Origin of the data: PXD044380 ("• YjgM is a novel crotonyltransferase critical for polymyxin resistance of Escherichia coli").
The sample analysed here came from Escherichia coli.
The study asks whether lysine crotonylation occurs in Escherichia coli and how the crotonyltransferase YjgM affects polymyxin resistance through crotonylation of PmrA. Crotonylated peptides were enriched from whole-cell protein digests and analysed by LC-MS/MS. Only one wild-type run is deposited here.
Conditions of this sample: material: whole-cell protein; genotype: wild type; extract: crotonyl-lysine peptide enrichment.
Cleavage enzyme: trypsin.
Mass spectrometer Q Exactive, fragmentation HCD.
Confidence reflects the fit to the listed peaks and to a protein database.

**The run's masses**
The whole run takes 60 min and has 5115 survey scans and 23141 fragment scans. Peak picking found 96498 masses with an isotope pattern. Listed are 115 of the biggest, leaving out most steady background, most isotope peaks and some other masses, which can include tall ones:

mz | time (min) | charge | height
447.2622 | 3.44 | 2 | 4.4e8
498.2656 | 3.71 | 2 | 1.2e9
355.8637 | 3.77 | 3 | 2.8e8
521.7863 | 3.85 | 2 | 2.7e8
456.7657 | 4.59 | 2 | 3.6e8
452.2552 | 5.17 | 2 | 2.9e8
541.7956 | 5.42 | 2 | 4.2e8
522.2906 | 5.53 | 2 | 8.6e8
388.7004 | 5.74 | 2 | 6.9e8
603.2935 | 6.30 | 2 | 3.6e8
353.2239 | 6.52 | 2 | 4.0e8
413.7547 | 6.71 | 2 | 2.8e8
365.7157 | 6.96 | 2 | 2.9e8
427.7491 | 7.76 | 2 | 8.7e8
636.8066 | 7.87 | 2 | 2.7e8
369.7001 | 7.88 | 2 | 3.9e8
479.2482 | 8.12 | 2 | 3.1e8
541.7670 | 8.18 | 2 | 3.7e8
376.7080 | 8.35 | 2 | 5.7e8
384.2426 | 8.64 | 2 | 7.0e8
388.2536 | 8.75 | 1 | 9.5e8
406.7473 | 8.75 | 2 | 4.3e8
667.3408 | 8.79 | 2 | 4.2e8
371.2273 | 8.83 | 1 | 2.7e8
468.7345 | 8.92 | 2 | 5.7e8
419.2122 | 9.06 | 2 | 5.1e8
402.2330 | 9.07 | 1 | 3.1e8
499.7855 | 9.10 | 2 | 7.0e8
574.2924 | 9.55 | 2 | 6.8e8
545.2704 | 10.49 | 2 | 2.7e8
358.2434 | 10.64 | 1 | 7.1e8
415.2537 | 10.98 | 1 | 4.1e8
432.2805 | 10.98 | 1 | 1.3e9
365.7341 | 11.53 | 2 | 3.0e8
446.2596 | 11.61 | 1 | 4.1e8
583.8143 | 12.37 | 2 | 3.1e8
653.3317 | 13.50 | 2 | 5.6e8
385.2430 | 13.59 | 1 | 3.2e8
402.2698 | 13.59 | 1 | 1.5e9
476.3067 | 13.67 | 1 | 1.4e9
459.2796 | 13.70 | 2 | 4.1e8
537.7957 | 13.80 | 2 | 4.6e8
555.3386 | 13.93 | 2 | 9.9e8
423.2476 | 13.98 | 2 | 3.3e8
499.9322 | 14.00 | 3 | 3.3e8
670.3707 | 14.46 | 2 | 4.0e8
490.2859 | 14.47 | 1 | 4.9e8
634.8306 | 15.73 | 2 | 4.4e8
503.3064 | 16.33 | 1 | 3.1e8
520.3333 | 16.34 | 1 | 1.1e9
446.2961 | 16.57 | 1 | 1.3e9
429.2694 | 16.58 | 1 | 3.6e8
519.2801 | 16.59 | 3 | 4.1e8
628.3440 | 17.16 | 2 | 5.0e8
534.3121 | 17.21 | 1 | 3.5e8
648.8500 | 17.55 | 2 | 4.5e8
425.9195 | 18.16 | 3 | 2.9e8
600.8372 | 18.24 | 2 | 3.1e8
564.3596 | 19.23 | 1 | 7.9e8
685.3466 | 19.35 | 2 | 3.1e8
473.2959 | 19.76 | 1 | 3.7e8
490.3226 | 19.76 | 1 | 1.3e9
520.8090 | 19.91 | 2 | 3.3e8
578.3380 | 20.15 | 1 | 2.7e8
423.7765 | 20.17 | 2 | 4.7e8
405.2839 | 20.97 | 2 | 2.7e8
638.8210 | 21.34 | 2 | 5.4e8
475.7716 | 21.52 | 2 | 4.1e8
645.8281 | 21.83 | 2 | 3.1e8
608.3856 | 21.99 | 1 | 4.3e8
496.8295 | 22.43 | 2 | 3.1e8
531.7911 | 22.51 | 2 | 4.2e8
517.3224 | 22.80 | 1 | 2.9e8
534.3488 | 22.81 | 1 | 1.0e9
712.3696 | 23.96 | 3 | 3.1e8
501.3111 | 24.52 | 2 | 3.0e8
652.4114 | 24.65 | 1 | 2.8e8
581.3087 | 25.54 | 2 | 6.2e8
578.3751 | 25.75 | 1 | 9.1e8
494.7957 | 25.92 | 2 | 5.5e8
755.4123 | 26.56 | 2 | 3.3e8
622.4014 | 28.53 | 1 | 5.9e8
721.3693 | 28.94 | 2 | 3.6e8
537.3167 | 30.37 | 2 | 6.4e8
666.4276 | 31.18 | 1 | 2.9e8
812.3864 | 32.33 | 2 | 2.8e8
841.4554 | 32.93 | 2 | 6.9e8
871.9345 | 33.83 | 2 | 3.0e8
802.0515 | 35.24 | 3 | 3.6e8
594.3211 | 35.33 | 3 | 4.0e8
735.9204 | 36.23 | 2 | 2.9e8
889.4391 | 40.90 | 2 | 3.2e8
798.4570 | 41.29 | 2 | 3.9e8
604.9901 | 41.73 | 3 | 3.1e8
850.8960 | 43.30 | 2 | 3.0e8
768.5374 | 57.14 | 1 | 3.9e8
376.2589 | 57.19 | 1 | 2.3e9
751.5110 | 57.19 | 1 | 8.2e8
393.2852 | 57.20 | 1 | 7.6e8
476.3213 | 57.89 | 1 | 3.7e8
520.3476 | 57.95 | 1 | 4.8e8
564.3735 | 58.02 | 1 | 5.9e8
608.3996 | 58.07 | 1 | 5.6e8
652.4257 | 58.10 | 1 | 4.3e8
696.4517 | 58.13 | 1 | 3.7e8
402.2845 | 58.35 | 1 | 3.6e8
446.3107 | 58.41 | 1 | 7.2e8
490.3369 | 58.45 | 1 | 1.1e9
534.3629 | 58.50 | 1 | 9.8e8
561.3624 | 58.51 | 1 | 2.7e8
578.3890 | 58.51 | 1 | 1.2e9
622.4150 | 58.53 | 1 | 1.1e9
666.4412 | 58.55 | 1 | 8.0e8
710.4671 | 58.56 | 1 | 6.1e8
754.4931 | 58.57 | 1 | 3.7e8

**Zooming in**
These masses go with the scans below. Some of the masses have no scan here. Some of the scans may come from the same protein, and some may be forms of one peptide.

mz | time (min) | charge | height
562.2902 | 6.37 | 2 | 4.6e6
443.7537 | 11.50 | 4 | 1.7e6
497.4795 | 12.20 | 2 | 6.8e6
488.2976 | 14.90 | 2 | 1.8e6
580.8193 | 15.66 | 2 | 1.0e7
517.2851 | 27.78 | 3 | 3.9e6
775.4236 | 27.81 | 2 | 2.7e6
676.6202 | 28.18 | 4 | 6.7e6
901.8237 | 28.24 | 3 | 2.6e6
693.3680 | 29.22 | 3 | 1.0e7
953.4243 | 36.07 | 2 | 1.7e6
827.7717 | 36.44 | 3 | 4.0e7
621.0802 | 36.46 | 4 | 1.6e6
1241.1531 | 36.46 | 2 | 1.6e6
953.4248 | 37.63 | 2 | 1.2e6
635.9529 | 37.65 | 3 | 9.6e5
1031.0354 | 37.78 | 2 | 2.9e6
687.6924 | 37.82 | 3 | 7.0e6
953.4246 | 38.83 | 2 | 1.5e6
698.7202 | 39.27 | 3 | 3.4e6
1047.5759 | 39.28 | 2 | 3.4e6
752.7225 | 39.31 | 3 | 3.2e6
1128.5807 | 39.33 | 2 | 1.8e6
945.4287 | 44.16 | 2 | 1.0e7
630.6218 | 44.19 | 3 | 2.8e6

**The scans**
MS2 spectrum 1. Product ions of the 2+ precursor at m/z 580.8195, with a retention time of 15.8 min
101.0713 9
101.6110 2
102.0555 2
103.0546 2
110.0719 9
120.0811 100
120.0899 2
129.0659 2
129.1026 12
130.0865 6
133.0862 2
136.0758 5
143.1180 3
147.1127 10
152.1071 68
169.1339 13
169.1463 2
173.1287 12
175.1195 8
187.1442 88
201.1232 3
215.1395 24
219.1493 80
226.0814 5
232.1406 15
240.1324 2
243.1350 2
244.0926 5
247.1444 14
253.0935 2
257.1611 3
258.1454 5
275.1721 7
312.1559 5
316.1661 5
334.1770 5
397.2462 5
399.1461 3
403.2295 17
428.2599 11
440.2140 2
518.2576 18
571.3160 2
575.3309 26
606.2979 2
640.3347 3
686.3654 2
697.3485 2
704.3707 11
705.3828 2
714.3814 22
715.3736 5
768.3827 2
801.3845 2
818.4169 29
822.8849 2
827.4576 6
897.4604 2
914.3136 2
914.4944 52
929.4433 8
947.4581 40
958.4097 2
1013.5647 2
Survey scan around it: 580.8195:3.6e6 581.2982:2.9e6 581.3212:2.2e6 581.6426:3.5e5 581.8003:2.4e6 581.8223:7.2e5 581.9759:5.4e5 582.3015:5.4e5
Explained peaks:
147.1127: y1 +K
275.1721: y2 +Q
403.2295: y4 +GA
518.2576: y5 +D
714.3814: y6 +K(cr)
827.4576: y7 +L
914.4944: y8 +S
1013.5647: y9 +V
247.1444: b2 +FV
334.1770: b3 +S
129.1026: y1-18
130.0865: y1-17
257.1611: y2-18
258.1454: y2-17
697.3485: y6-17
897.4604: y8-17
316.1661: b3-18
219.1493: a2
129.0659: GA internal
173.1287: SL-28 internal
201.1232: SL internal
244.0926: DGA internal
312.1559: K(cr)D internal
397.2462: SLK(cr) internal
440.2140: K(cr)DGA internal
101.0713: Q immonium
120.0811: F immonium
Likeliest peptide: FVSLK(cr)DGAQK - probable
Protein: Ribose import binding protein RbsB (rbsB, P02925)

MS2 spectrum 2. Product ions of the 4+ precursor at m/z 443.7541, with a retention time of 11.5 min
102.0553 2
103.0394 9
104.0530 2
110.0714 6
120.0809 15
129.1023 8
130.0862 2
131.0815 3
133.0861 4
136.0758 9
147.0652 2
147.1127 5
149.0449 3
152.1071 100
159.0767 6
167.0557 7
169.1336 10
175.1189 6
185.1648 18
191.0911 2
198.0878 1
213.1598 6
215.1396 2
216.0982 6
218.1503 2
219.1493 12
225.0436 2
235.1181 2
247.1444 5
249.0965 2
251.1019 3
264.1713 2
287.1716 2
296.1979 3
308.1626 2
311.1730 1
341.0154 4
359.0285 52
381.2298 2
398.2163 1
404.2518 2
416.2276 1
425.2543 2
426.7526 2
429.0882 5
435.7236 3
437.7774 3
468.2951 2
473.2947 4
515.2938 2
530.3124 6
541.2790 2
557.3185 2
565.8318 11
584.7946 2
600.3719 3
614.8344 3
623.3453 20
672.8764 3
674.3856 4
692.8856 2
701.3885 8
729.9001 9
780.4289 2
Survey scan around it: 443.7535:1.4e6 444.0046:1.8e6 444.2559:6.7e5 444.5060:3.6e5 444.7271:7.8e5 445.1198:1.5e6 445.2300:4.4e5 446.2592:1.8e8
Explained peaks:
175.1189: y1 +R
468.2951: y3 +PK(cr)
381.2298: y5^2 +HR
437.7774: y6^2 +L
473.2947: y7^2 +A
530.3124: y8^2 +N
565.8318: y9^2 +A
623.3453: y10^2 +D
672.8764: y11^2 +V
729.9001: y13^2 +GG
780.4289: y14^2 +T
213.1598: b2 +VL
701.3885: b14^2
557.3185: y9-17^2
614.8344: y10-17^2
692.8856: y12-17^2
296.1979: b3-18
185.1648: a2
198.0878: TGG-18 internal
216.0982: TGG internal
110.0714: H immonium
Likeliest peptide: VLTGGVDANALHRPK(cr)R - secure
Protein: Transcription termination factor Rho (rho, P0AG32)

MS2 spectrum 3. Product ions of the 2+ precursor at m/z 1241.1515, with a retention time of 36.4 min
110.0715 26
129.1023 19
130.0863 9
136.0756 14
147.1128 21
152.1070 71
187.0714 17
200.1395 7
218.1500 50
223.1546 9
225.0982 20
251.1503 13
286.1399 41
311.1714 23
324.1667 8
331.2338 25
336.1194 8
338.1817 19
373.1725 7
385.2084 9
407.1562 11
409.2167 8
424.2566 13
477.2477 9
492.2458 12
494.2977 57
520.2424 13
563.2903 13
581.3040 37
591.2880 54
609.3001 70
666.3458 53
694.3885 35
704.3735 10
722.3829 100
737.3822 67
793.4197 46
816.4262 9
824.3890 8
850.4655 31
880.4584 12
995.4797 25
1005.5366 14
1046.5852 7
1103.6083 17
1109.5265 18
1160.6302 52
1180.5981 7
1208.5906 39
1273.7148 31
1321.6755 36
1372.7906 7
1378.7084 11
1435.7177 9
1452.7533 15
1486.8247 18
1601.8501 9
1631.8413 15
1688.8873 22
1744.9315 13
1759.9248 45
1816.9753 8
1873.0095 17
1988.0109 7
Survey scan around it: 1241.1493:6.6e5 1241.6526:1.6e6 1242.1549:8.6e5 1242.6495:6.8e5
Explained peaks:
147.1128: y1 +K
218.1500: y2 +A
331.2338: y3 +I
494.2977: y4 +Y
666.3458: y6 +GD
737.3822: y7 +A
850.4655: y8 +I
1046.5852: y9 +K(cr)
1103.6083: y10 +G
1160.6302: y11 +G
1273.7148: y12 +L
1372.7906: y13 +V
1486.8247: y14 +N
1601.8501: y15 +D
1688.8873: y16 +S
1759.9248: y17 +A
1005.5366: y19^2 +HI
187.0714: b2 +GE
286.1399: b3 +V
385.2084: b4 +V
609.3001: b6 +SH
722.3829: b7 +I
793.4197: b8 +A
880.4584: b9 +S
995.4797: b10 +D
1109.5265: b11 +N
1208.5906: b12 +V
1321.6755: b13 +L
1378.7084: b14 +G
1435.7177: b15 +G
1631.8413: b16 +K(cr)
816.4262: b16^2
1744.9315: b17 +I
1988.0109: b20 +AGD
129.1023: y1-18
130.0863: y1-17
200.1395: y2-18
591.2880: b6-18
704.3735: b7-18
581.3040: a6
694.3885: a7
1180.5981: a12
223.1546: HI-28 internal
225.0982: SH internal
251.1503: HI internal
311.1714: GGK(cr) internal
324.1667: VSH internal
336.1194: GDY internal
338.1817: SHI internal
407.1562: AGDY internal
409.2167: SHIA internal
424.2566: LGGK(cr) internal
110.0715: H immonium
136.0756: Y immonium
Likeliest peptide: GEVVSHIASDNVLGGK(cr)IAGDYIAK - secure
Protein: Ribose import binding protein RbsB (rbsB, P02925)

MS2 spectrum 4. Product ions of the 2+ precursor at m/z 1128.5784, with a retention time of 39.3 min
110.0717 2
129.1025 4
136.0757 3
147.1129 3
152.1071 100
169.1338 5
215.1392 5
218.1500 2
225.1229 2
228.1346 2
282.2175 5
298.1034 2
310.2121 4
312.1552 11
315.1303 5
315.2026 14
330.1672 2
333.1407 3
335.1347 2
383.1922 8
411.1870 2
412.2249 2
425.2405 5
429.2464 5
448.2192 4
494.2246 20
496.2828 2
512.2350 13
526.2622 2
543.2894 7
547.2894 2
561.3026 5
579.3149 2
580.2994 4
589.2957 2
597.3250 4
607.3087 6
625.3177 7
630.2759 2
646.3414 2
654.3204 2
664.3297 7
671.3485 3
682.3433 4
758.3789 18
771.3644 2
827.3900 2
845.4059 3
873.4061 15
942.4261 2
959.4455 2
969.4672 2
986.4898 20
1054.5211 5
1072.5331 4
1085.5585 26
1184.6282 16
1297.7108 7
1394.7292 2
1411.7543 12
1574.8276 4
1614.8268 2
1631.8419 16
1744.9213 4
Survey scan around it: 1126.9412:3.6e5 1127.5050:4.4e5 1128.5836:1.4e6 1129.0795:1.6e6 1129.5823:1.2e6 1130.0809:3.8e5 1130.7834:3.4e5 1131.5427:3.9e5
Explained peaks:
147.1129: y1 +K
218.1500: y2 +A
315.2026: y3 +P
429.2464: y4 +N
543.2894: y5 +N
671.3485: y6 +Q
758.3789: y7 +S
873.4061: y8 +D
986.4898: y9 +L
1085.5585: y10 +V
1184.6282: y11 +V
1297.7108: y12 +L
1411.7543: y13 +N
1574.8276: y14 +Y
1631.8419: y15 +G
1744.9213: y16 +L
512.2350: b4
625.3177: b5 +L
682.3433: b6 +G
845.4059: b7 +Y
959.4455: b8 +N
1072.5331: b9 +L
129.1025: y1-18
526.2622: y5-17
654.3204: y6-17
969.4672: y9-17
1394.7292: y13-17
1614.8268: y15-17
298.1034: b3-18
494.2246: b4-18
607.3087: b5-18
664.3297: b6-18
827.3900: b7-18
942.4261: b8-17
1054.5211: b9-18
597.3250: a5
228.1346: NL internal
282.2175: K(cr)L-28 internal
310.2121: K(cr)L internal
312.1552: DK(cr) internal
335.1347: GYN internal
383.1922: ADK(cr) internal
425.2405: DK(cr)L internal
448.2192: LGYN internal
136.0757: Y immonium
Likeliest peptide: EADK(cr)LGYNLVVLDSQNNPAK - secure
Protein: Ribose import binding protein RbsB (rbsB, P02925)

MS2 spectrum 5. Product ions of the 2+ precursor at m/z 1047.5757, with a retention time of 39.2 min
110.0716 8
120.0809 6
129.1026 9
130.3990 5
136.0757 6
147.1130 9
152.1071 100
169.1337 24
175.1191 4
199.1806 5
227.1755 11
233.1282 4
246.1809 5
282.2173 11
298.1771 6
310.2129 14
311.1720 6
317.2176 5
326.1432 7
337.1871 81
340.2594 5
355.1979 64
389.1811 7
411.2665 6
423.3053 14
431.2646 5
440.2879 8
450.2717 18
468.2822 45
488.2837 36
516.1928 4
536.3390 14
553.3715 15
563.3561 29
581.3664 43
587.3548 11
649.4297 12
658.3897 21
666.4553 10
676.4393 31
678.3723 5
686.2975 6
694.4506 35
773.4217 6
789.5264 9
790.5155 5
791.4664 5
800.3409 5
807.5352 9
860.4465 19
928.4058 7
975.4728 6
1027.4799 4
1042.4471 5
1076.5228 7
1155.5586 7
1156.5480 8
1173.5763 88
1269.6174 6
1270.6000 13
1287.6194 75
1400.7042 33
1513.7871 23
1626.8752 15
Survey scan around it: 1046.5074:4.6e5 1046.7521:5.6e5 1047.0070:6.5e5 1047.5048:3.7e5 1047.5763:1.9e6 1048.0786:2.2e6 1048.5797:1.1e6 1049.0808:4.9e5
Explained peaks:
147.1130: y1 +K
246.1809: y2 +V
317.2176: y3 +A
431.2646: y4 +N
488.2837: y5 +G
587.3548: y6 +V
658.3897: y7 +A
773.4217: y8 +D
860.4465: y9 +S
975.4728: y10 +D
1076.5228: y11 +T
1173.5763: y12 +P
1287.6194: y13 +N
1400.7042: y14 +I
1513.7871: y15 +L
1626.8752: y16 +L
355.1979: b3 +GTK(cr)
468.2822: b4 +I
581.3664: b5 +L
694.4506: b6 +L
807.5352: b7 +I
129.1026: y1-18
1155.5586: y12-18
1156.5480: y12-17
1269.6174: y13-18
1270.6000: y13-17
337.1871: b3-18
450.2717: b4-18
563.3561: b5-18
676.4393: b6-18
789.5264: b7-18
790.5155: b7-17
440.2879: a4
553.3715: a5
666.4553: a6
199.1806: IL-28 internal
227.1755: IL internal
282.2173: K(cr)I-28 internal
298.1771: TK(cr) internal
310.2129: K(cr)I internal
340.2594: ILL internal
516.1928: PTDSD internal
Likeliest peptide: GTK(cr)ILLINPTDSDAVGNAVK - secure
Protein: Ribose import binding protein RbsB (rbsB, P02925)

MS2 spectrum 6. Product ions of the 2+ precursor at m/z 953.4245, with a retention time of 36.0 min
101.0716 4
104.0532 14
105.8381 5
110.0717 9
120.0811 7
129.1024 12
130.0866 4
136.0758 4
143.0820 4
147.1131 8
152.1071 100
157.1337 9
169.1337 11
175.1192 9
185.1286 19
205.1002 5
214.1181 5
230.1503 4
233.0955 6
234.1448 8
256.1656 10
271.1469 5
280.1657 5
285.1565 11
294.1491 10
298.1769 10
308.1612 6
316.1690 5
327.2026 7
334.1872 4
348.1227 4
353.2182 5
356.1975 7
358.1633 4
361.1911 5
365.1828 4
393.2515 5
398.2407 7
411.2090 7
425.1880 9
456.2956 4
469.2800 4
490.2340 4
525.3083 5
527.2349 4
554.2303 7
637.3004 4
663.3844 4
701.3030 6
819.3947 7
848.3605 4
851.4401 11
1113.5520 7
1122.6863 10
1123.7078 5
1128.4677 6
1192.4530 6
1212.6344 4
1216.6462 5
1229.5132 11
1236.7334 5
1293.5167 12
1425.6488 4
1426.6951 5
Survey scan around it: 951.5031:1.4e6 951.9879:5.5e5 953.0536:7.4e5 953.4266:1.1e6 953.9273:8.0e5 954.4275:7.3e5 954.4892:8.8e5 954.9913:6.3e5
Explained peaks:
147.1131: y1 +K
294.1491: y2 +M(ox)
425.1880: y3 +M
554.2303: y4 +E
701.3030: y5 +F
848.3605: y6 +F
1192.4530: y9 +NDD
1293.5167: y10 +T
185.1286: b2 +LA
316.1690: b3 +M
129.1024: y1-18
130.0866: y1-17
230.1503: y2-64
361.1911: y3-64
490.2340: y4-64
637.3004: y5-64
1128.4677: y9-64
1229.5132: y10-64
157.1337: a2
104.0532: M immonium
120.0811: F immonium
Likeliest peptide: LAMTK(cr)TNDDFFEMM(ox)K - probable; or LAMTK(cr)TNDDFFEM(ox)MK - outside chance
Protein: Transcription termination factor Rho (rho, P0AG32)

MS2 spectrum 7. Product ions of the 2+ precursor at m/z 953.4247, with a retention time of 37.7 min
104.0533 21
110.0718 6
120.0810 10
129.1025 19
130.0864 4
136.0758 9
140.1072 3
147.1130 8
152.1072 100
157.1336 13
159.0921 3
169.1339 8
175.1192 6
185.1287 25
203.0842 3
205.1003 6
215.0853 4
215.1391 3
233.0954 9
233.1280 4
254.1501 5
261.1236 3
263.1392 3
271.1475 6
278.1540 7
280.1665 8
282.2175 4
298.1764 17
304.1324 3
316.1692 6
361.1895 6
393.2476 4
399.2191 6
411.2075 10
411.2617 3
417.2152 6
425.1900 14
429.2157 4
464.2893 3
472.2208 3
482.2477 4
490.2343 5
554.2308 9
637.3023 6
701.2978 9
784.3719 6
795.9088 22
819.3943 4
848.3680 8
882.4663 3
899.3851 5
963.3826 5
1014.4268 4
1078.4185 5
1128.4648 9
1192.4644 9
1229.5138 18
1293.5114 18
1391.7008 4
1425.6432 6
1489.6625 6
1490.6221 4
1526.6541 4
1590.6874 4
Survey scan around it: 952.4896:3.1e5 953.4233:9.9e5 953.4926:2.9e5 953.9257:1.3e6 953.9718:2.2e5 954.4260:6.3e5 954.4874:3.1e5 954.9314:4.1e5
Same precursor as scan 6, but 2 min later. A modification may sit on another residue here, which would move the fragments between the two sites. Recurring here: scan 6's b3, y1, y3, y4, y5, y6, y9 and y10.
Explained peaks:
147.1130: y1 +K
278.1540: y2 +M
425.1900: y3 +M(ox)
554.2308: y4 +E
701.2978: y5 +F
848.3680: y6 +F
963.3826: y7 +D
1078.4185: y8 +D
1192.4644: y9 +N
1293.5114: y10 +T
1590.6874: y12 +TK(cr)
185.1287: b2 +LA
316.1692: b3 +M
417.2152: b4 +T
129.1025: y1-18
130.0864: y1-17
261.1236: y2-17
361.1895: y3-64
490.2343: y4-64
637.3023: y5-64
784.3719: y6-64
1014.4268: y8-64
1128.4648: y9-64
1229.5138: y10-64
1425.6432: y11-64
157.1336: a2
304.1324: AMT internal
411.2075: MTK(cr)-18 internal
429.2157: MTK(cr) internal
104.0533: M immonium
120.0810: F immonium
Likeliest peptide: LAMTK(cr)TNDDFFEM(ox)MK - probable; or LAMTK(cr)TNDDFFEMM(ox)K - outside chance
Protein: Transcription termination factor Rho (rho, P0AG32)

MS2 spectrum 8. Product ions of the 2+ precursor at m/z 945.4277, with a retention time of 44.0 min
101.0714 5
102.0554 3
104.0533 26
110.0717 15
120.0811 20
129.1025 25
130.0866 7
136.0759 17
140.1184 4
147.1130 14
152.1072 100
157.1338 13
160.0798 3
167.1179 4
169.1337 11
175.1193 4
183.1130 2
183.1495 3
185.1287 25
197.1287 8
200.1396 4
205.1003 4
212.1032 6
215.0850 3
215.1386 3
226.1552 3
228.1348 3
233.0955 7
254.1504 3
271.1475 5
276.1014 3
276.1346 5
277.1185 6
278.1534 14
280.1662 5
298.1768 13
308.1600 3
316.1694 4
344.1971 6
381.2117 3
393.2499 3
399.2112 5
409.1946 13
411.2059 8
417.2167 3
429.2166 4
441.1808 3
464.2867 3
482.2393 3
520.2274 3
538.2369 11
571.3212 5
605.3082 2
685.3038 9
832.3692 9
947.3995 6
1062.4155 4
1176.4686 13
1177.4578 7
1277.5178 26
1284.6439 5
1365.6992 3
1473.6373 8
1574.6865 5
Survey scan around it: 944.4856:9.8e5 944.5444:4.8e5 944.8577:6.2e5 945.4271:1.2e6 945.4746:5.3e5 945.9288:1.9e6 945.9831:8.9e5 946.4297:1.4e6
Relative to scan 6, the neutral mass is about 15.99 Da lighter. Shared peaks include scan 6's b2, b3 and y1. Moved by the same mass: that scan's y2 to 278.1534, y3 to 409.1946, y4 to 538.2369, y5 to 685.3038, y6 to 832.3692.
Explained peaks:
147.1130: y1 +K
278.1534: y2 +M
409.1946: y3 +M
538.2369: y4 +E
685.3038: y5 +F
832.3692: y6 +F
947.3995: y7 +D
1176.4686: y9 +ND
1277.5178: y10 +T
1473.6373: y11 +K(cr)
1574.6865: y12 +T
185.1287: b2 +LA
316.1694: b3 +M
417.2167: b4 +T
129.1025: y1-18
130.0866: y1-17
520.2274: y4-18
167.1179: b2-18
157.1338: a2
205.1003: MT-28 internal
215.0850: MT-18 internal
233.0955: MT internal
277.1185: FE internal
280.1662: TK(cr)-18 internal
298.1768: TK(cr) internal
411.2059: MTK(cr)-18 internal
429.2166: MTK(cr) internal
102.0554: E immonium
104.0533: M immonium
120.0811: F immonium
Likeliest peptide: LAMTK(cr)TNDDFFEMMK - secure
Protein: Transcription termination factor Rho (rho, P0AG32)

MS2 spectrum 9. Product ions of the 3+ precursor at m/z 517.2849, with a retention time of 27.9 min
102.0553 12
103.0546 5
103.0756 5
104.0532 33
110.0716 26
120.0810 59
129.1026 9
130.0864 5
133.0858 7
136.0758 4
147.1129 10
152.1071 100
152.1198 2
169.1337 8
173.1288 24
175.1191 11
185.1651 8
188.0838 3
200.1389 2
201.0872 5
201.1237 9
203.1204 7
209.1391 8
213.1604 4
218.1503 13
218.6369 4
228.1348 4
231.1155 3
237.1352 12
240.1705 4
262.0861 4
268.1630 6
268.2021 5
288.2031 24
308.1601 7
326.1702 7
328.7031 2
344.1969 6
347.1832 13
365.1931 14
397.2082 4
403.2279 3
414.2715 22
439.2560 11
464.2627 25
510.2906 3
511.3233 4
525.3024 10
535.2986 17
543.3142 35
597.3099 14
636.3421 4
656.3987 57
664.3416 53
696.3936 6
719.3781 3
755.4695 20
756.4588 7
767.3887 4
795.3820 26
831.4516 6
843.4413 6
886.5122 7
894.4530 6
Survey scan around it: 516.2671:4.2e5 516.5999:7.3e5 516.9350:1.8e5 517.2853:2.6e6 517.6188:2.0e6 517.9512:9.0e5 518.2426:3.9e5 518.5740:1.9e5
Explained peaks:
147.1129: y1 +K
218.1503: y2 +A
414.2715: y3 +K(cr)
543.3142: y4 +E
656.3987: y5 +I
328.7031: y5^2
755.4695: y6 +V
886.5122: y7 +M
237.1352: b2 +HV
365.1931: b3 +Q
464.2627: b4 +V
535.2986: b5 +A
664.3416: b6 +E
795.3820: b7 +M
894.4530: b8 +V
129.1026: y1-18
130.0864: y1-17
200.1389: y2-18
201.1237: y2-17
525.3024: y4-18
347.1832: b3-18
209.1391: a2
767.3887: a7
185.1651: VI-28 internal
201.0872: AE internal
203.1204: MV-28 internal
213.1604: VI internal
228.1348: VQ internal
231.1155: MV internal
308.1601: EK(cr)-18 internal
326.1702: EK(cr) internal
397.2082: EK(cr)A internal
439.2560: IEK(cr) internal
510.2906: IEK(cr)A internal
102.0553: E immonium
104.0532: M immonium
110.0716: H immonium
Likeliest peptide: HVQVAEMVIEK(cr)AK - secure
Protein: Transcription termination factor Rho (rho, P0AG32)

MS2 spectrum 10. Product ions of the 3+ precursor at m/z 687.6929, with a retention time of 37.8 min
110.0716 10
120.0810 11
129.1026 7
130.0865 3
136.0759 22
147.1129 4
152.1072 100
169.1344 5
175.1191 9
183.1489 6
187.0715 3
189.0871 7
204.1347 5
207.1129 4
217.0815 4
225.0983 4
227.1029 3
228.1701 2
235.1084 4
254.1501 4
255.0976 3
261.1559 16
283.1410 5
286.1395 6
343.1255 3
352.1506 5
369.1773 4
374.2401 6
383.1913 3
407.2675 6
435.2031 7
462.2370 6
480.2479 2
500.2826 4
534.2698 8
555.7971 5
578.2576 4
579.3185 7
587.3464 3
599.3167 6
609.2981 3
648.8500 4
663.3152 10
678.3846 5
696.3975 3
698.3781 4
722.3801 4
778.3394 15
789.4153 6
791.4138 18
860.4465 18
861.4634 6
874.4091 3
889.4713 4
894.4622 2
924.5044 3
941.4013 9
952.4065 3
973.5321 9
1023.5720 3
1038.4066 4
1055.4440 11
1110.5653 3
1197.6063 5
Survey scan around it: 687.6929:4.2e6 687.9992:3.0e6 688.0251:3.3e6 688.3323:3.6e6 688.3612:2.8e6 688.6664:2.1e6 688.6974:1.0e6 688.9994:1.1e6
Explained peaks:
147.1129: y1 +K
204.1347: y2 +G
261.1559: y3 +G
374.2401: y4 +L
587.3464: y6 +NV
789.4153: y8 +SD
860.4465: y9 +A
973.5321: y10 +I
555.7971: y11^2 +H
1197.6063: y12 +S
599.3167: y12^2
648.8500: y13^2 +V
698.3781: y14^2 +V
791.4138: y16^2 +GE
889.4713: y17^2 +K(cr)
480.2479: b4
383.1913: b7^2 +GEV
129.1026: y1-18
130.0865: y1-17
462.2370: b4-18
286.1395: GEV internal
110.0716: H immonium
Likeliest peptide: (pyro)-QATK(cr)GEVVSHIASDNVLGGK - secure
Protein: Ribose import binding protein RbsB (rbsB, P02925)

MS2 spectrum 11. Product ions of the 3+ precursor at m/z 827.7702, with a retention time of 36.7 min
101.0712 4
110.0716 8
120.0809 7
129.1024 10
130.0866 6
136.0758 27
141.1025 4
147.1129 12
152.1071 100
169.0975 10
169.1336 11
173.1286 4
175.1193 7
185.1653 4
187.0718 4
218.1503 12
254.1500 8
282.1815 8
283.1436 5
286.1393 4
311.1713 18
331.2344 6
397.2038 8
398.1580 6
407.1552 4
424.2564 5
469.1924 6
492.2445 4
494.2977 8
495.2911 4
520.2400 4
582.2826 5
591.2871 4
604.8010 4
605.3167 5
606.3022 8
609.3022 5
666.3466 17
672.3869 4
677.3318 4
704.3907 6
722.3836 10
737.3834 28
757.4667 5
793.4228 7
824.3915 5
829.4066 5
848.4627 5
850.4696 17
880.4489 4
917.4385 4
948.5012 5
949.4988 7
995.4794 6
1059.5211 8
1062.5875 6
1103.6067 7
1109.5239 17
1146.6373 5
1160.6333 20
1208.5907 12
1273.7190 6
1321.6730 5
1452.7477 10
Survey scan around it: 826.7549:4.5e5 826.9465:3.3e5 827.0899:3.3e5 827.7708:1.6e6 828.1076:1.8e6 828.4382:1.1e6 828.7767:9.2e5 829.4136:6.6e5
Same neutral mass as scan 3, in a different charge state and at about the same time. The peaks in common include that scan's y3, y4, y6, y7, y8, y10, y11 and y12.
Explained peaks:
147.1129: y1 +K
218.1503: y2 +A
331.2344: y3 +I
494.2977: y4 +Y
666.3466: y6 +GD
737.3834: y7 +A
850.4696: y8 +I
1103.6067: y10 +GK(cr)
1160.6333: y11 +G
1273.7190: y12 +L
187.0718: b2 +GE
286.1393: b3 +V
609.3022: b6 +VSH
722.3836: b7 +I
793.4228: b8 +A
880.4489: b9 +S
995.4794: b10 +D
1109.5239: b11 +N
1208.5907: b12 +V
604.8010: b12^2
1321.6730: b13 +L
129.1024: y1-18
130.0866: y1-17
591.2871: b6-18
254.1500: GK(cr) internal
311.1713: GGK(cr) internal
407.1552: AGDY internal
424.2564: LGGK(cr) internal
110.0716: H immonium
136.0758: Y immonium
Likeliest peptide: GEVVSHIASDNVLGGK(cr)IAGDYIAK - secure
Protein: Ribose import binding protein RbsB (rbsB, P02925)

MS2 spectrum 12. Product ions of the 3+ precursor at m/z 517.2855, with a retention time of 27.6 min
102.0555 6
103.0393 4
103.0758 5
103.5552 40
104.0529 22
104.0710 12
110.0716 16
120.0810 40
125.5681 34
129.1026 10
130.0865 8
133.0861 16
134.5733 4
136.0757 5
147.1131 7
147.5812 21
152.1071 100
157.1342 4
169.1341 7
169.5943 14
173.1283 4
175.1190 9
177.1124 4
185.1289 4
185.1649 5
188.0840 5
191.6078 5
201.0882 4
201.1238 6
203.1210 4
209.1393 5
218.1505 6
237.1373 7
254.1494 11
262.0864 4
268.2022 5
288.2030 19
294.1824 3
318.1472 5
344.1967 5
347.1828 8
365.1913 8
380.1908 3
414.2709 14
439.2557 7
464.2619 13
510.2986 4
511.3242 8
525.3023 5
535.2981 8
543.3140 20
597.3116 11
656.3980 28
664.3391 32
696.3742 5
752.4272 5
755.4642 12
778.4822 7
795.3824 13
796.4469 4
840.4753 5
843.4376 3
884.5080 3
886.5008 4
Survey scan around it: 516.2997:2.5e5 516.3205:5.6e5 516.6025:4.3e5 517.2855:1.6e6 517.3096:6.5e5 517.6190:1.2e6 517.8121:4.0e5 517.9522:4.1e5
The same precursor as scan 9 and at about the same time. The peaks in common include that scan's b7, y1, y2, y3, y4, y5, y6 and y7.
Explained peaks:
147.1131: y1 +K
218.1505: y2 +A
414.2709: y3 +K(cr)
543.3140: y4 +E
656.3980: y5 +I
755.4642: y6 +V
886.5008: y7 +M
237.1373: b2 +HV
365.1913: b3 +Q
464.2619: b4 +V
535.2981: b5 +A
664.3391: b6 +E
795.3824: b7 +M
129.1026: y1-18
130.0865: y1-17
201.1238: y2-17
525.3023: y4-18
347.1828: b3-18
209.1393: a2
439.2557: IEK(cr) internal
102.0555: E immonium
104.0529: M immonium
110.0716: H immonium
Likeliest peptide: HVQVAEMVIEK(cr)AK - secure
Protein: Transcription termination factor Rho (rho, P0AG32)

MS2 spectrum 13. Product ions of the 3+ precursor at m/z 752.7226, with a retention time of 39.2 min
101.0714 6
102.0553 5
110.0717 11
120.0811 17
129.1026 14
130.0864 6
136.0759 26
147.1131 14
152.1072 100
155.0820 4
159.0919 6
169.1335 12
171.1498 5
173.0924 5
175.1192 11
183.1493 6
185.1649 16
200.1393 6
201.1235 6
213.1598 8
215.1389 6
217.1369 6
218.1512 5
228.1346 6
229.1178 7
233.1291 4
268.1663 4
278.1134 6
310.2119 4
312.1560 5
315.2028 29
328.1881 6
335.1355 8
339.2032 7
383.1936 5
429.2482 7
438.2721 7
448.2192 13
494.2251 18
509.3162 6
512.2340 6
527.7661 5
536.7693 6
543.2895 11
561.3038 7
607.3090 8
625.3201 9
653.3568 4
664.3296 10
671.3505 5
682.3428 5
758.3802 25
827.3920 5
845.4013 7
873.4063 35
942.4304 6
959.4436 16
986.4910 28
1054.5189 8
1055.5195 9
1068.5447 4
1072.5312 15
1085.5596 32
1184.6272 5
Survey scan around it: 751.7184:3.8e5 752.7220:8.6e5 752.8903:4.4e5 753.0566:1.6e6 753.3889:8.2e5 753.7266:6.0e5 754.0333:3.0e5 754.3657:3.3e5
The same neutral mass as scan 4, in a different charge state and at about the same time. The peaks in common include scan 4's y4, y5, y6, y7, y8, y9, y10 and y11.
Explained peaks:
147.1131: y1 +K
218.1512: y2 +A
315.2028: y3 +P
429.2482: y4 +N
543.2895: y5 +N
671.3505: y6 +Q
758.3802: y7 +S
873.4063: y8 +D
986.4910: y9 +L
1085.5596: y10 +V
1184.6272: y11 +V
512.2340: b4
625.3201: b5 +L
682.3428: b6 +G
845.4013: b7 +Y
959.4436: b8 +N
1072.5312: b9 +L
536.7693: b9^2
1055.5195: b19^2
129.1026: y1-18
130.0864: y1-17
200.1393: y2-18
201.1235: y2-17
494.2251: b4-18
607.3090: b5-18
664.3296: b6-18
827.3920: b7-18
1054.5189: b9-18
527.7661: b9-18^2
102.0553: a1
173.0924: a2
185.1649: LV-28 internal
213.1598: LV internal
228.1346: NL internal
229.1178: LD internal
278.1134: YN internal
310.2119: K(cr)L internal
312.1560: DK(cr) internal
328.1881: VLD internal
335.1355: GYN internal
383.1936: ADK(cr) internal
448.2192: LGYN internal
101.0714: Q immonium
136.0759: Y immonium
Likeliest peptide: EADK(cr)LGYNLVVLDSQNNPAK - secure
Protein: Ribose import binding protein RbsB (rbsB, P02925)

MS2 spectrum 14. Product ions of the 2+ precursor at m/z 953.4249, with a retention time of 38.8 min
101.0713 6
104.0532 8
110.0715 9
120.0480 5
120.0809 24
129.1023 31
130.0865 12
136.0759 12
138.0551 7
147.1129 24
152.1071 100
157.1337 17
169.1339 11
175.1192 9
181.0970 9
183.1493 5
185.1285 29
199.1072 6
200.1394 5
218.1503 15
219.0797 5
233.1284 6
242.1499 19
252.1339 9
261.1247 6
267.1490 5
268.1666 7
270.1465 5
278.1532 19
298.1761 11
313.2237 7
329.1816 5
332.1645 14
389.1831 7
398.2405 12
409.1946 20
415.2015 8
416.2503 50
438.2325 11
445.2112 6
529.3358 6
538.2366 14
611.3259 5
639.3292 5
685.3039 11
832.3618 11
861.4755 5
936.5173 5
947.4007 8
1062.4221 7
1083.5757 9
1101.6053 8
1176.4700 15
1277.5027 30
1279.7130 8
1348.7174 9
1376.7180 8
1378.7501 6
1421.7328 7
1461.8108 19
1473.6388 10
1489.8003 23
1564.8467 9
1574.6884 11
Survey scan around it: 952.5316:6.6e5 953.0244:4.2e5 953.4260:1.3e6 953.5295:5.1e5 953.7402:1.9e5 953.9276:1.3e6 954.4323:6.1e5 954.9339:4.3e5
Same precursor as scan 7. A modification may sit on another residue here, which would move the fragments between the two sites. Shared peaks include that scan's b2, y1 and y2.
Explained peaks:
147.1129: y1 +K
278.1532: y2 +M
409.1946: y3 +M
538.2366: y4 +E
685.3039: y5 +F
947.4007: y7 +DF
1062.4221: y8 +D
1176.4700: y9 +N
1473.6388: y11 +K(cr)T
1574.6884: y12 +T
185.1285: b2 +LA
332.1645: b3 +M(ox)
129.1023: y1-18
130.0865: y1-17
261.1247: y2-17
268.1666: b3-64
415.2015: b4-18
611.3259: b5-18
157.1337: a2
445.2112: M(ox)TK(cr) internal
104.0532: M immonium
120.0809: F immonium
Likeliest peptide: LAM(ox)TK(cr)TNDDFFEMMK - secure
Protein: Transcription termination factor Rho (rho, P0AG32)

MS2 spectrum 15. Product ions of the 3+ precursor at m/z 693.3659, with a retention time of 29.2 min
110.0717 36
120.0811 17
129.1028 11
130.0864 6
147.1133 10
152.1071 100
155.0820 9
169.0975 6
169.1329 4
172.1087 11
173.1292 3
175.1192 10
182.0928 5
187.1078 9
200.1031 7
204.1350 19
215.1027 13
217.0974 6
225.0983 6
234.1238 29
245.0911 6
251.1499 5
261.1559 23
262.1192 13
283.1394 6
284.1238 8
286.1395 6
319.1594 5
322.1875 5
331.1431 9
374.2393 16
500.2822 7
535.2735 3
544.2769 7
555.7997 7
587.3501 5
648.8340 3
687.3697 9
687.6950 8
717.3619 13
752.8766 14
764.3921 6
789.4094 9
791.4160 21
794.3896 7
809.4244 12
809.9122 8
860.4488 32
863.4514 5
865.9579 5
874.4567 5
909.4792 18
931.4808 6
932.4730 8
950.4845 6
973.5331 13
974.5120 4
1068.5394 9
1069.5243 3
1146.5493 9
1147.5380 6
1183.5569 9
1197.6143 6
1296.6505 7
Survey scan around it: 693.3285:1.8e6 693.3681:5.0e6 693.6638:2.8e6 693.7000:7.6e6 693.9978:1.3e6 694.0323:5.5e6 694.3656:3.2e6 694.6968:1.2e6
Against scan 10, this peptide measures about 17.02 Da heavier. Recurring here: that scan's y4, y6, y8, y9, y10, y11^2, y12 and y16^2.
Explained peaks:
147.1133: y1 +K
204.1350: y2 +G
261.1559: y3 +G
374.2393: y4 +L
587.3501: y6 +NV
789.4094: y8 +SD
860.4488: y9 +A
973.5331: y10 +I
555.7997: y11^2 +H
1197.6143: y12 +S
791.4160: y16^2
200.1031: b2 +QA
909.4792: b17^2
129.1028: y1-18
130.0864: y1-17
187.1078: y2-17
931.4808: y18-17^2
182.0928: b2-18
283.1394: b3-18
284.1238: b3-17
764.3921: b7-18
950.4845: b9-18
544.2769: b10-18^2
794.3896: b15-18^2
172.1087: a2
687.3697: precursor-18^3
687.6950: precursor-17^3
225.0983: SH internal
251.1499: HI internal
286.1395: GEV internal
322.1875: HIA internal
110.0717: H immonium
Likeliest peptide: QATK(cr)GEVVSHIASDNVLGGK - secure
Protein: Ribose import binding protein RbsB (rbsB, P02925)

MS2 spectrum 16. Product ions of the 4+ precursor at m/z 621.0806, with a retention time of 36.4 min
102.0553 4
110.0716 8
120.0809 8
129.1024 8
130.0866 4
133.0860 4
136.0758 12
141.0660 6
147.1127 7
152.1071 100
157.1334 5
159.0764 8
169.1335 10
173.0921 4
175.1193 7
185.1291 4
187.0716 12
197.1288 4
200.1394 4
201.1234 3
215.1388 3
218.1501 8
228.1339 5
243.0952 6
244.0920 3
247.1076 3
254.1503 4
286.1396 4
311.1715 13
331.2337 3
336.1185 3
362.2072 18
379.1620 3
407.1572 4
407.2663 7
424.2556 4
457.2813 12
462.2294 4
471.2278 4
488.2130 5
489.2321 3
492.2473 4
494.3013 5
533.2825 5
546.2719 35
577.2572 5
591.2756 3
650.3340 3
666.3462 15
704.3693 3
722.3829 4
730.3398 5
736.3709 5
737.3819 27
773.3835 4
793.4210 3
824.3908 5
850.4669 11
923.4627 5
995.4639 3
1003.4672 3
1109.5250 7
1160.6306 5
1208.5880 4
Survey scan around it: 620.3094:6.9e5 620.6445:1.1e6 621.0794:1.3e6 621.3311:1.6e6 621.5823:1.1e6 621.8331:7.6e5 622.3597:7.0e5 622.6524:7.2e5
The same neutral mass as scan 11, in a different charge state and at about the same time. Recurring here: that scan's y1, y2, y3, y4, y6, y7, y8 and y11.
Explained peaks:
147.1127: y1 +K
218.1501: y2 +A
331.2337: y3 +I
494.3013: y4 +Y
666.3462: y6 +GD
737.3819: y7 +A
850.4669: y8 +I
1160.6306: y11 +GGK(cr)
187.0716: b2 +GE
286.1396: b3 +V
722.3829: b7
793.4210: b8 +A
1109.5250: b11 +SDN
1208.5880: b12 +V
129.1024: y1-18
130.0866: y1-17
200.1394: y2-18
201.1234: y2-17
704.3693: b7-18
159.0764: a2
228.1339: LGG internal
244.0920: AGD internal
311.1715: GGK(cr) internal
336.1185: GDY internal
407.1572: AGDY internal
424.2556: LGGK(cr) internal
102.0553: E immonium
110.0716: H immonium
136.0758: Y immonium
Likeliest peptide: GEVVSHIASDNVLGGK(cr)IAGDYIAK - secure
Protein: Ribose import binding protein RbsB (rbsB, P02925)

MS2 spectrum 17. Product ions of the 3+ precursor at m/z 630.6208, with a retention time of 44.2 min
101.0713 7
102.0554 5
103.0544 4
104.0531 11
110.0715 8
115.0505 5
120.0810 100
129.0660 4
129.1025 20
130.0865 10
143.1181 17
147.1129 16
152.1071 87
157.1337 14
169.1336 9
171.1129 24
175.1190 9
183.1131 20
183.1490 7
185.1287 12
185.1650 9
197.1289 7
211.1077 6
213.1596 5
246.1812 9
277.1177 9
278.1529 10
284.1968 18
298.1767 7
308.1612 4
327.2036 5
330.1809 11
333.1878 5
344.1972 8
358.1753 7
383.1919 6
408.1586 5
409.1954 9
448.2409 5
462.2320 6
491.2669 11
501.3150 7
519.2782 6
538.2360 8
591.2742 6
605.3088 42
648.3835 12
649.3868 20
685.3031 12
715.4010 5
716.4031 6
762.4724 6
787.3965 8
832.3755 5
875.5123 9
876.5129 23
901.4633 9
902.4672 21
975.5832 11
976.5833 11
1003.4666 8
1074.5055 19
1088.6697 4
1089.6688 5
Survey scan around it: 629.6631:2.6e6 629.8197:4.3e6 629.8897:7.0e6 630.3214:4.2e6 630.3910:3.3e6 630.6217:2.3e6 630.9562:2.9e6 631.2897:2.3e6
The same neutral mass as scan 8, at another charge and at about the same time. Recurring here: scan 8's b2, y1, y2, y3, y4, y5 and y6.
Explained peaks:
147.1129: y1 +K
278.1529: y2 +M
409.1954: y3 +M
538.2360: y4 +E
685.3031: y5 +F
832.3755: y6 +F
185.1287: b2 +LA
129.1025: y1-18
130.0865: y1-17
157.1337: a2
408.1586: FEM internal
102.0554: E immonium
104.0531: M immonium
120.0810: F immonium
Likeliest peptide: LAMTK(cr)TNDDFFEMMK - secure
Protein: Transcription termination factor Rho (rho, P0AG32)
Likely co-fragmented peptide: AVLVNIFGGIVR, 2+, precursor 629.39. Ions: b2 171.1129, y1 175.1190, b3 284.1968, y5 501.3150, y6 648.3835, y8 875.5123

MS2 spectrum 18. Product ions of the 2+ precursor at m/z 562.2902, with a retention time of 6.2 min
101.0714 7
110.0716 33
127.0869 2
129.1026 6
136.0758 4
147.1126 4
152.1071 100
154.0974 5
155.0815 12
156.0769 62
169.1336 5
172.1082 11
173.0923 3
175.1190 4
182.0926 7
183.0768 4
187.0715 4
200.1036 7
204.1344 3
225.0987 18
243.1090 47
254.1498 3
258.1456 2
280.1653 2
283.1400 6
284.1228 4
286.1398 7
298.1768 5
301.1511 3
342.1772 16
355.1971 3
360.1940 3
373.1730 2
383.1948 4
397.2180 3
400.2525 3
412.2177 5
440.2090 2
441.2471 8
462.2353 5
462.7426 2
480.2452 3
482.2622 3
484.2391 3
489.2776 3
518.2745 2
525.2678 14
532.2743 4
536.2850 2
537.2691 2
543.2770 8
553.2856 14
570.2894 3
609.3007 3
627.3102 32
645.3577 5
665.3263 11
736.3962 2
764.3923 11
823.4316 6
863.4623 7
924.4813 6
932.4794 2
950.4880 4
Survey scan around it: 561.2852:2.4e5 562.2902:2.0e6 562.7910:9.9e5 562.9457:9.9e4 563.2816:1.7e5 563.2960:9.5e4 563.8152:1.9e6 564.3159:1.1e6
Explained peaks:
156.0769: y1 +H
243.1090: y2 +S
342.1772: y3 +V
441.2471: y4 +V
570.2894: y5 +E
627.3102: y6 +G
823.4316: y7 +K(cr)
412.2177: y7^2
924.4813: y8 +T
462.7426: y8^2
200.1036: b2 +QA
301.1511: b3 +T
225.0987: y2-18
609.3007: y6-18
182.0926: b2-18
183.0768: b2-17
283.1400: b3-18
284.1228: b3-17
480.2452: b4-17
536.2850: b5-18
537.2691: b5-17
665.3263: b6-18
764.3923: b7-18
383.1948: b7-17^2
863.4623: b8-18
950.4880: b9-18
101.0714: a1
172.1082: a2
553.2856: precursor-18^2
155.0815: AT-18 internal
173.0923: AT internal
187.0715: GE internal
254.1498: K(cr)G internal
280.1653: TK(cr)-18 internal
286.1398: GEV internal
298.1768: TK(cr) internal
355.1971: TK(cr)G internal
482.2622: K(cr)GEV internal
484.2391: TK(cr)GE internal
110.0716: H immonium
Likeliest peptide: QATK(cr)GEVVSH - probable
Protein: Ribose import binding protein RbsB (rbsB, P02925)

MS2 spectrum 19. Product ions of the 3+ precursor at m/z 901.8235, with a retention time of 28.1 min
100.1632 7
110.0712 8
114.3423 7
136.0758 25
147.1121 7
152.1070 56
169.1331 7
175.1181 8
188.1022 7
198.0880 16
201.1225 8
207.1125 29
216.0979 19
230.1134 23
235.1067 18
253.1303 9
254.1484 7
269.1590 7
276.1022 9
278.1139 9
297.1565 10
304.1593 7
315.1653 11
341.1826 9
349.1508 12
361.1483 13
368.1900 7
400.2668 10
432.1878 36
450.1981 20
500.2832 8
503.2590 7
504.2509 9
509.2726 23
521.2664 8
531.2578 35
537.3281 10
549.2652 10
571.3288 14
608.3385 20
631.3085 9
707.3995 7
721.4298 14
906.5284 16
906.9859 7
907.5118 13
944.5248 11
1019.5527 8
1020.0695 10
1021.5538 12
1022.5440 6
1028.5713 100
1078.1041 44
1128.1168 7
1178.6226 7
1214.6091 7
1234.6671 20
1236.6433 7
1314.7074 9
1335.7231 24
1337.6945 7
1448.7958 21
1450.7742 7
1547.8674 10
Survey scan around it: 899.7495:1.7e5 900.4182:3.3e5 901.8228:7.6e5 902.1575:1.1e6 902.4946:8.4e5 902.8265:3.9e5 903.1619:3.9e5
Explained peaks:
147.1121: y1 +K
400.2668: y3 +RP
537.3281: y4 +H
906.5284: y8
1021.5538: y9 +D
1234.6671: y12 +GGV
1335.7231: y13 +T
1448.7958: y14 +L
1547.8674: y15 +V
944.5248: y18^2 +SGK(cr)
1028.5713: y20^2 +PA
1078.1041: y21^2 +V
235.1067: b2 +AY
349.1508: b3 +N
450.1981: b4 +T
549.2652: b5 +V
432.1878: b4-18
531.2578: b5-18
631.3085: b6-17
207.1125: a2
188.1022: NT-28 internal
198.0880: NT-18 internal
201.1225: TV internal
216.0979: NT internal
254.1484: GK(cr) internal
278.1139: YN internal
297.1565: NTV-18 internal
315.1653: NTV internal
341.1826: SGK(cr) internal
509.2726: PASGK(cr) internal
608.3385: PASGK(cr)V internal
110.0712: H immonium
136.0758: Y immonium
Likeliest peptide: AYNTVVPASGK(cr)VLTGGVDANALHRPK - secure
Protein: Transcription termination factor Rho (rho, P0AG32)

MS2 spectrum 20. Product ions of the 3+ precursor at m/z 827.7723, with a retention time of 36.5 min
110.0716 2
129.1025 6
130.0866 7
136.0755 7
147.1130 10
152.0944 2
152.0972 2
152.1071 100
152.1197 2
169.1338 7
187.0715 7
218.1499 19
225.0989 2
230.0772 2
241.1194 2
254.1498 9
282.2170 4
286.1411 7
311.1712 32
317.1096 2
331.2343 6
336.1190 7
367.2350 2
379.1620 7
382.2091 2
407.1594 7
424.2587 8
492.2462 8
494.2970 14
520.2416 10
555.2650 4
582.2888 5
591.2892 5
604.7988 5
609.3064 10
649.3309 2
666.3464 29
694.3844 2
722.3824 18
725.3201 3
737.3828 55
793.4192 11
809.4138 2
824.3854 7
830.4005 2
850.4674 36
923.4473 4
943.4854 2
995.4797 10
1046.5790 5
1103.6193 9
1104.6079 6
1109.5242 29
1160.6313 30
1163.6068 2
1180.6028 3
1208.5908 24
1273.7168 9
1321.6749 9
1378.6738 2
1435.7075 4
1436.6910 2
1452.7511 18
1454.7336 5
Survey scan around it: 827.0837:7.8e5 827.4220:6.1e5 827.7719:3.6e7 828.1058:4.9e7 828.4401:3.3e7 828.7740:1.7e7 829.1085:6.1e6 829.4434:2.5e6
Same neutral mass as scan 16, in a different charge state and at about the same time. Recurring here: scan 16's y1, y2, y3, y4, y6, y7, y8 and y11.
Explained peaks:
147.1130: y1 +K
218.1499: y2 +A
331.2343: y3 +I
494.2970: y4 +Y
666.3464: y6 +GD
737.3828: y7 +A
850.4674: y8 +I
1046.5790: y9 +K(cr)
1103.6193: y10 +G
1160.6313: y11 +G
1273.7168: y12 +L
187.0715: b2 +GE
286.1411: b3 +V
722.3824: b7
793.4192: b8 +A
995.4797: b10 +SD
1109.5242: b11 +N
555.2650: b11^2
1208.5908: b12 +V
604.7988: b12^2
1321.6749: b13 +L
1435.7075: b15 +GG
129.1025: y1-18
130.0866: y1-17
591.2892: b6-18
694.3844: a7
1180.6028: a12
225.0989: SH internal
230.0772: DN internal
254.1498: GK(cr) internal
311.1712: GGK(cr) internal
317.1096: SDN internal
336.1190: GDY internal
367.2350: GK(cr)I internal
407.1594: AGDY internal
424.2587: LGGK(cr) internal
110.0716: H immonium
136.0755: Y immonium
Likeliest peptide: GEVVSHIASDNVLGGK(cr)IAGDYIAK - secure
Protein: Ribose import binding protein RbsB (rbsB, P02925)

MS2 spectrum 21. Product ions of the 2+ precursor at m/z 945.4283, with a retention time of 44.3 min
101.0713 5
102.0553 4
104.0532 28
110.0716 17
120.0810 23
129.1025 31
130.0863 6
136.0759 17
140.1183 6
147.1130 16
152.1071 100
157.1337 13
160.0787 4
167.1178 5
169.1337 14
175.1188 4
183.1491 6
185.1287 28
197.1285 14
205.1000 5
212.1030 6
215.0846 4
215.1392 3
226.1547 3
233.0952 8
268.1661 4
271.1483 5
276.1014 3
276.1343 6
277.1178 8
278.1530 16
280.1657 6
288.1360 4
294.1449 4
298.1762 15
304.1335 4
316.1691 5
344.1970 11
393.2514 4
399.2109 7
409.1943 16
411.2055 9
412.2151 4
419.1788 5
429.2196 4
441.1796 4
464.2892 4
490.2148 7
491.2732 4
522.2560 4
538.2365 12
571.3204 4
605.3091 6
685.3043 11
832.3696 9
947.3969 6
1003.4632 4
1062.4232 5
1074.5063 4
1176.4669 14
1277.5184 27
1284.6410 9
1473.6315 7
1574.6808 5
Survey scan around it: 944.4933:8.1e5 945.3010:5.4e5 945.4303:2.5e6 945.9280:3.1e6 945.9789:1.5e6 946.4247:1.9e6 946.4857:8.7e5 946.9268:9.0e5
Same precursor as scan 8 and at about the same time. Recurring here: that scan's y4, y5, y6, y7, y9, y10, y11 and y12.
Explained peaks:
147.1130: y1 +K
278.1530: y2 +M
409.1943: y3 +M
538.2365: y4 +E
685.3043: y5 +F
832.3696: y6 +F
947.3969: y7 +D
1062.4232: y8 +D
1176.4669: y9 +N
1277.5184: y10 +T
1473.6315: y11 +K(cr)
1574.6808: y12 +T
185.1287: b2 +LA
316.1691: b3 +M
129.1025: y1-18
130.0863: y1-17
167.1178: b2-18
399.2109: b4-18
157.1337: a2
304.1335: AMT internal
411.2055: MTK(cr)-18 internal
429.2196: MTK(cr) internal
102.0553: E immonium
104.0532: M immonium
120.0810: F immonium
Likeliest peptide: LAMTK(cr)TNDDFFEMMK - secure
Protein: Transcription termination factor Rho (rho, P0AG32)

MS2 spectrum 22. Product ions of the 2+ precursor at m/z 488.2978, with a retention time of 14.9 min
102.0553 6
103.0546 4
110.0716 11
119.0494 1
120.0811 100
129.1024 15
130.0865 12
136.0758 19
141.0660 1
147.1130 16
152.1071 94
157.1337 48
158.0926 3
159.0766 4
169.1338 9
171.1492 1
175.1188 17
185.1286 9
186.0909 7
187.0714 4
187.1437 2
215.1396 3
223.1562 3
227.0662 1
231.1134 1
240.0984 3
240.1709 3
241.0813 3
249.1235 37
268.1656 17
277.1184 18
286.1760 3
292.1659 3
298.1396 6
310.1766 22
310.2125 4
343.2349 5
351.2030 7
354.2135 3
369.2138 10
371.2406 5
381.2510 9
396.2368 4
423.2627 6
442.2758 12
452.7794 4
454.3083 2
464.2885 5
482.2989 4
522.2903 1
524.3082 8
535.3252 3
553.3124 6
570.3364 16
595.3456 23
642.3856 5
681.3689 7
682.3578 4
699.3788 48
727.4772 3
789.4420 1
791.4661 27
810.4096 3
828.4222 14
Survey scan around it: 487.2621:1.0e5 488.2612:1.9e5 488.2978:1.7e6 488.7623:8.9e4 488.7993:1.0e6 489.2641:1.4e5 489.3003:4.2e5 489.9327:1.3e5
Explained peaks:
147.1130: y1 +K
310.1766: y2 +Y
423.2627: y3 +I
524.3082: y4 +T
595.3456: y5 +A
791.4661: y6 +K(cr)
396.2368: y6^2
452.7794: y7^2 +L
185.1286: b2 +AL
381.2510: b3 +K(cr)
129.1024: y1-18
130.0865: y1-17
292.1659: y2-18
535.3252: b5-18
268.1656: b5-18^2
157.1337: a2
286.1760: ATI internal
351.2030: K(cr)AT-18 internal
369.2138: K(cr)AT internal
482.2989: LK(cr)AT internal
136.0758: Y immonium
Likeliest peptide: ALK(cr)ATIYK - secure
Protein: Uncharacterized protein YaeQ (yaeQ, P0AA97)

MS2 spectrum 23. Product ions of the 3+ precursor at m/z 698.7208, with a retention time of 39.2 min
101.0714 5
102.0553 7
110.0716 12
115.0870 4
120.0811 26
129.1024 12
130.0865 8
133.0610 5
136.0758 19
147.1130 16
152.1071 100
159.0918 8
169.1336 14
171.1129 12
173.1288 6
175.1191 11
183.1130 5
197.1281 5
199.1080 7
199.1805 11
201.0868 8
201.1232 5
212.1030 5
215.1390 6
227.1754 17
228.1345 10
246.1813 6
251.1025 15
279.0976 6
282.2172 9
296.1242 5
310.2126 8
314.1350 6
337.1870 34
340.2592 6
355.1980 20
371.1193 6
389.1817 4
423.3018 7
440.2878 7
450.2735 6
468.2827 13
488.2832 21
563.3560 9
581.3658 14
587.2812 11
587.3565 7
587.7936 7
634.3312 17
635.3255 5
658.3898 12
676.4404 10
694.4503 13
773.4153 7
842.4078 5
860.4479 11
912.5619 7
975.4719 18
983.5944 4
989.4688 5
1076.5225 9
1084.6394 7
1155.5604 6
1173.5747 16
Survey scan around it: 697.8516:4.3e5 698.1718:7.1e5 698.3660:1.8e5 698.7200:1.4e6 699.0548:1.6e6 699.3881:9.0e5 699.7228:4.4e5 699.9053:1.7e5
Same neutral mass as scan 5, at another charge and at about the same time. Shared peaks include that scan's y5, y6, y7, y8, y9, y10, y11 and y12.
Explained peaks:
147.1130: y1 +K
246.1813: y2 +V
488.2832: y5 +GNA
587.3565: y6 +V
658.3898: y7 +A
773.4153: y8 +D
860.4479: y9 +S
975.4719: y10 +D
1076.5225: y11 +T
1173.5747: y12 +P
355.1980: b3 +GTK(cr)
468.2827: b4 +I
581.3658: b5 +L
694.4503: b6 +L
129.1024: y1-18
130.0865: y1-17
1155.5604: y12-18
337.1870: b3-18
450.2735: b4-18
563.3560: b5-18
676.4404: b6-18
440.2878: a4
228.1345: AVG internal
296.1242: PTD-18 internal
314.1350: PTD internal
340.2592: ILL internal
Likeliest peptide: GTK(cr)ILLINPTDSDAVGNAVK - secure
Protein: Ribose import binding protein RbsB (rbsB, P02925)

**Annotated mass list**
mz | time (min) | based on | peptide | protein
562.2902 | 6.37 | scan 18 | QATK(cr)GEVVSH | rbsB
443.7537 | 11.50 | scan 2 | VLTGGVDANALHRPK(cr)R | rho
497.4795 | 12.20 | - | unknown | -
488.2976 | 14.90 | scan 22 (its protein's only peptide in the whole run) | ALK(cr)ATIYK | yaeQ (rests on one peptide)
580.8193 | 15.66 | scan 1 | FVSLK(cr)DGAQK | rbsB
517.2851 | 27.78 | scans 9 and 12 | HVQVAEMVIEK(cr)AK | rho
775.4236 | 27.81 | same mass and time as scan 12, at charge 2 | HVQVAEMVIEK(cr)AK | rho
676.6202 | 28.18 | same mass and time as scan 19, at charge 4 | AYNTVVPASGK(cr)VLTGGVDANALHRPK | rho
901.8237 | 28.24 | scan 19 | AYNTVVPASGK(cr)VLTGGVDANALHRPK | rho
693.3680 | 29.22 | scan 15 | QATK(cr)GEVVSHIASDNVLGGK | rbsB
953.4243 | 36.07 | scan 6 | LAMTK(cr)TNDDFFEMM(ox)K (site uncertain) | rho
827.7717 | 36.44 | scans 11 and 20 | GEVVSHIASDNVLGGK(cr)IAGDYIAK | rbsB
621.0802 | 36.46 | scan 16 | GEVVSHIASDNVLGGK(cr)IAGDYIAK | rbsB
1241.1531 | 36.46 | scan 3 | GEVVSHIASDNVLGGK(cr)IAGDYIAK | rbsB
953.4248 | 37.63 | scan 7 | LAMTK(cr)TNDDFFEM(ox)MK (site uncertain) | rho
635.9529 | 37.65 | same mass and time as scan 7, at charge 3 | LAMTK(cr)TNDDFFEM(ox)MK (site uncertain) | rho
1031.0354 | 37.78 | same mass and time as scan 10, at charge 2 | (pyro)-QATK(cr)GEVVSHIASDNVLGGK | rbsB
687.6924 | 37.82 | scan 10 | (pyro)-QATK(cr)GEVVSHIASDNVLGGK | rbsB
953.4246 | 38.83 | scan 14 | LAM(ox)TK(cr)TNDDFFEMMK | rho
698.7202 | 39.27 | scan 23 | GTK(cr)ILLINPTDSDAVGNAVK | rbsB
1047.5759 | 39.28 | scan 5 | GTK(cr)ILLINPTDSDAVGNAVK | rbsB
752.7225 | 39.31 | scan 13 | EADK(cr)LGYNLVVLDSQNNPAK | rbsB
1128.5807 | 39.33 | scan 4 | EADK(cr)LGYNLVVLDSQNNPAK | rbsB
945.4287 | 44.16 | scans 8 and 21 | LAMTK(cr)TNDDFFEMMK | rho
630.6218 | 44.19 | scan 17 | LAMTK(cr)TNDDFFEMMK | rho

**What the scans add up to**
- Scans 1, 3, 4, 5, 10, 11, 13, 15, 16, 18, 20 and 23: 6 peptides of Ribose import binding protein RbsB (rbsB, P02925). These scans cover residues 41-70, 82-101 and 116-143 of its 296 residues.
- Scans 2, 6, 7, 8, 9, 12, 14, 17, 19 and 21: 4 peptides of Transcription termination factor Rho (rho, P0AG32). These scans cover residues 239-251, 273-299 and 403-417 of its 419 residues.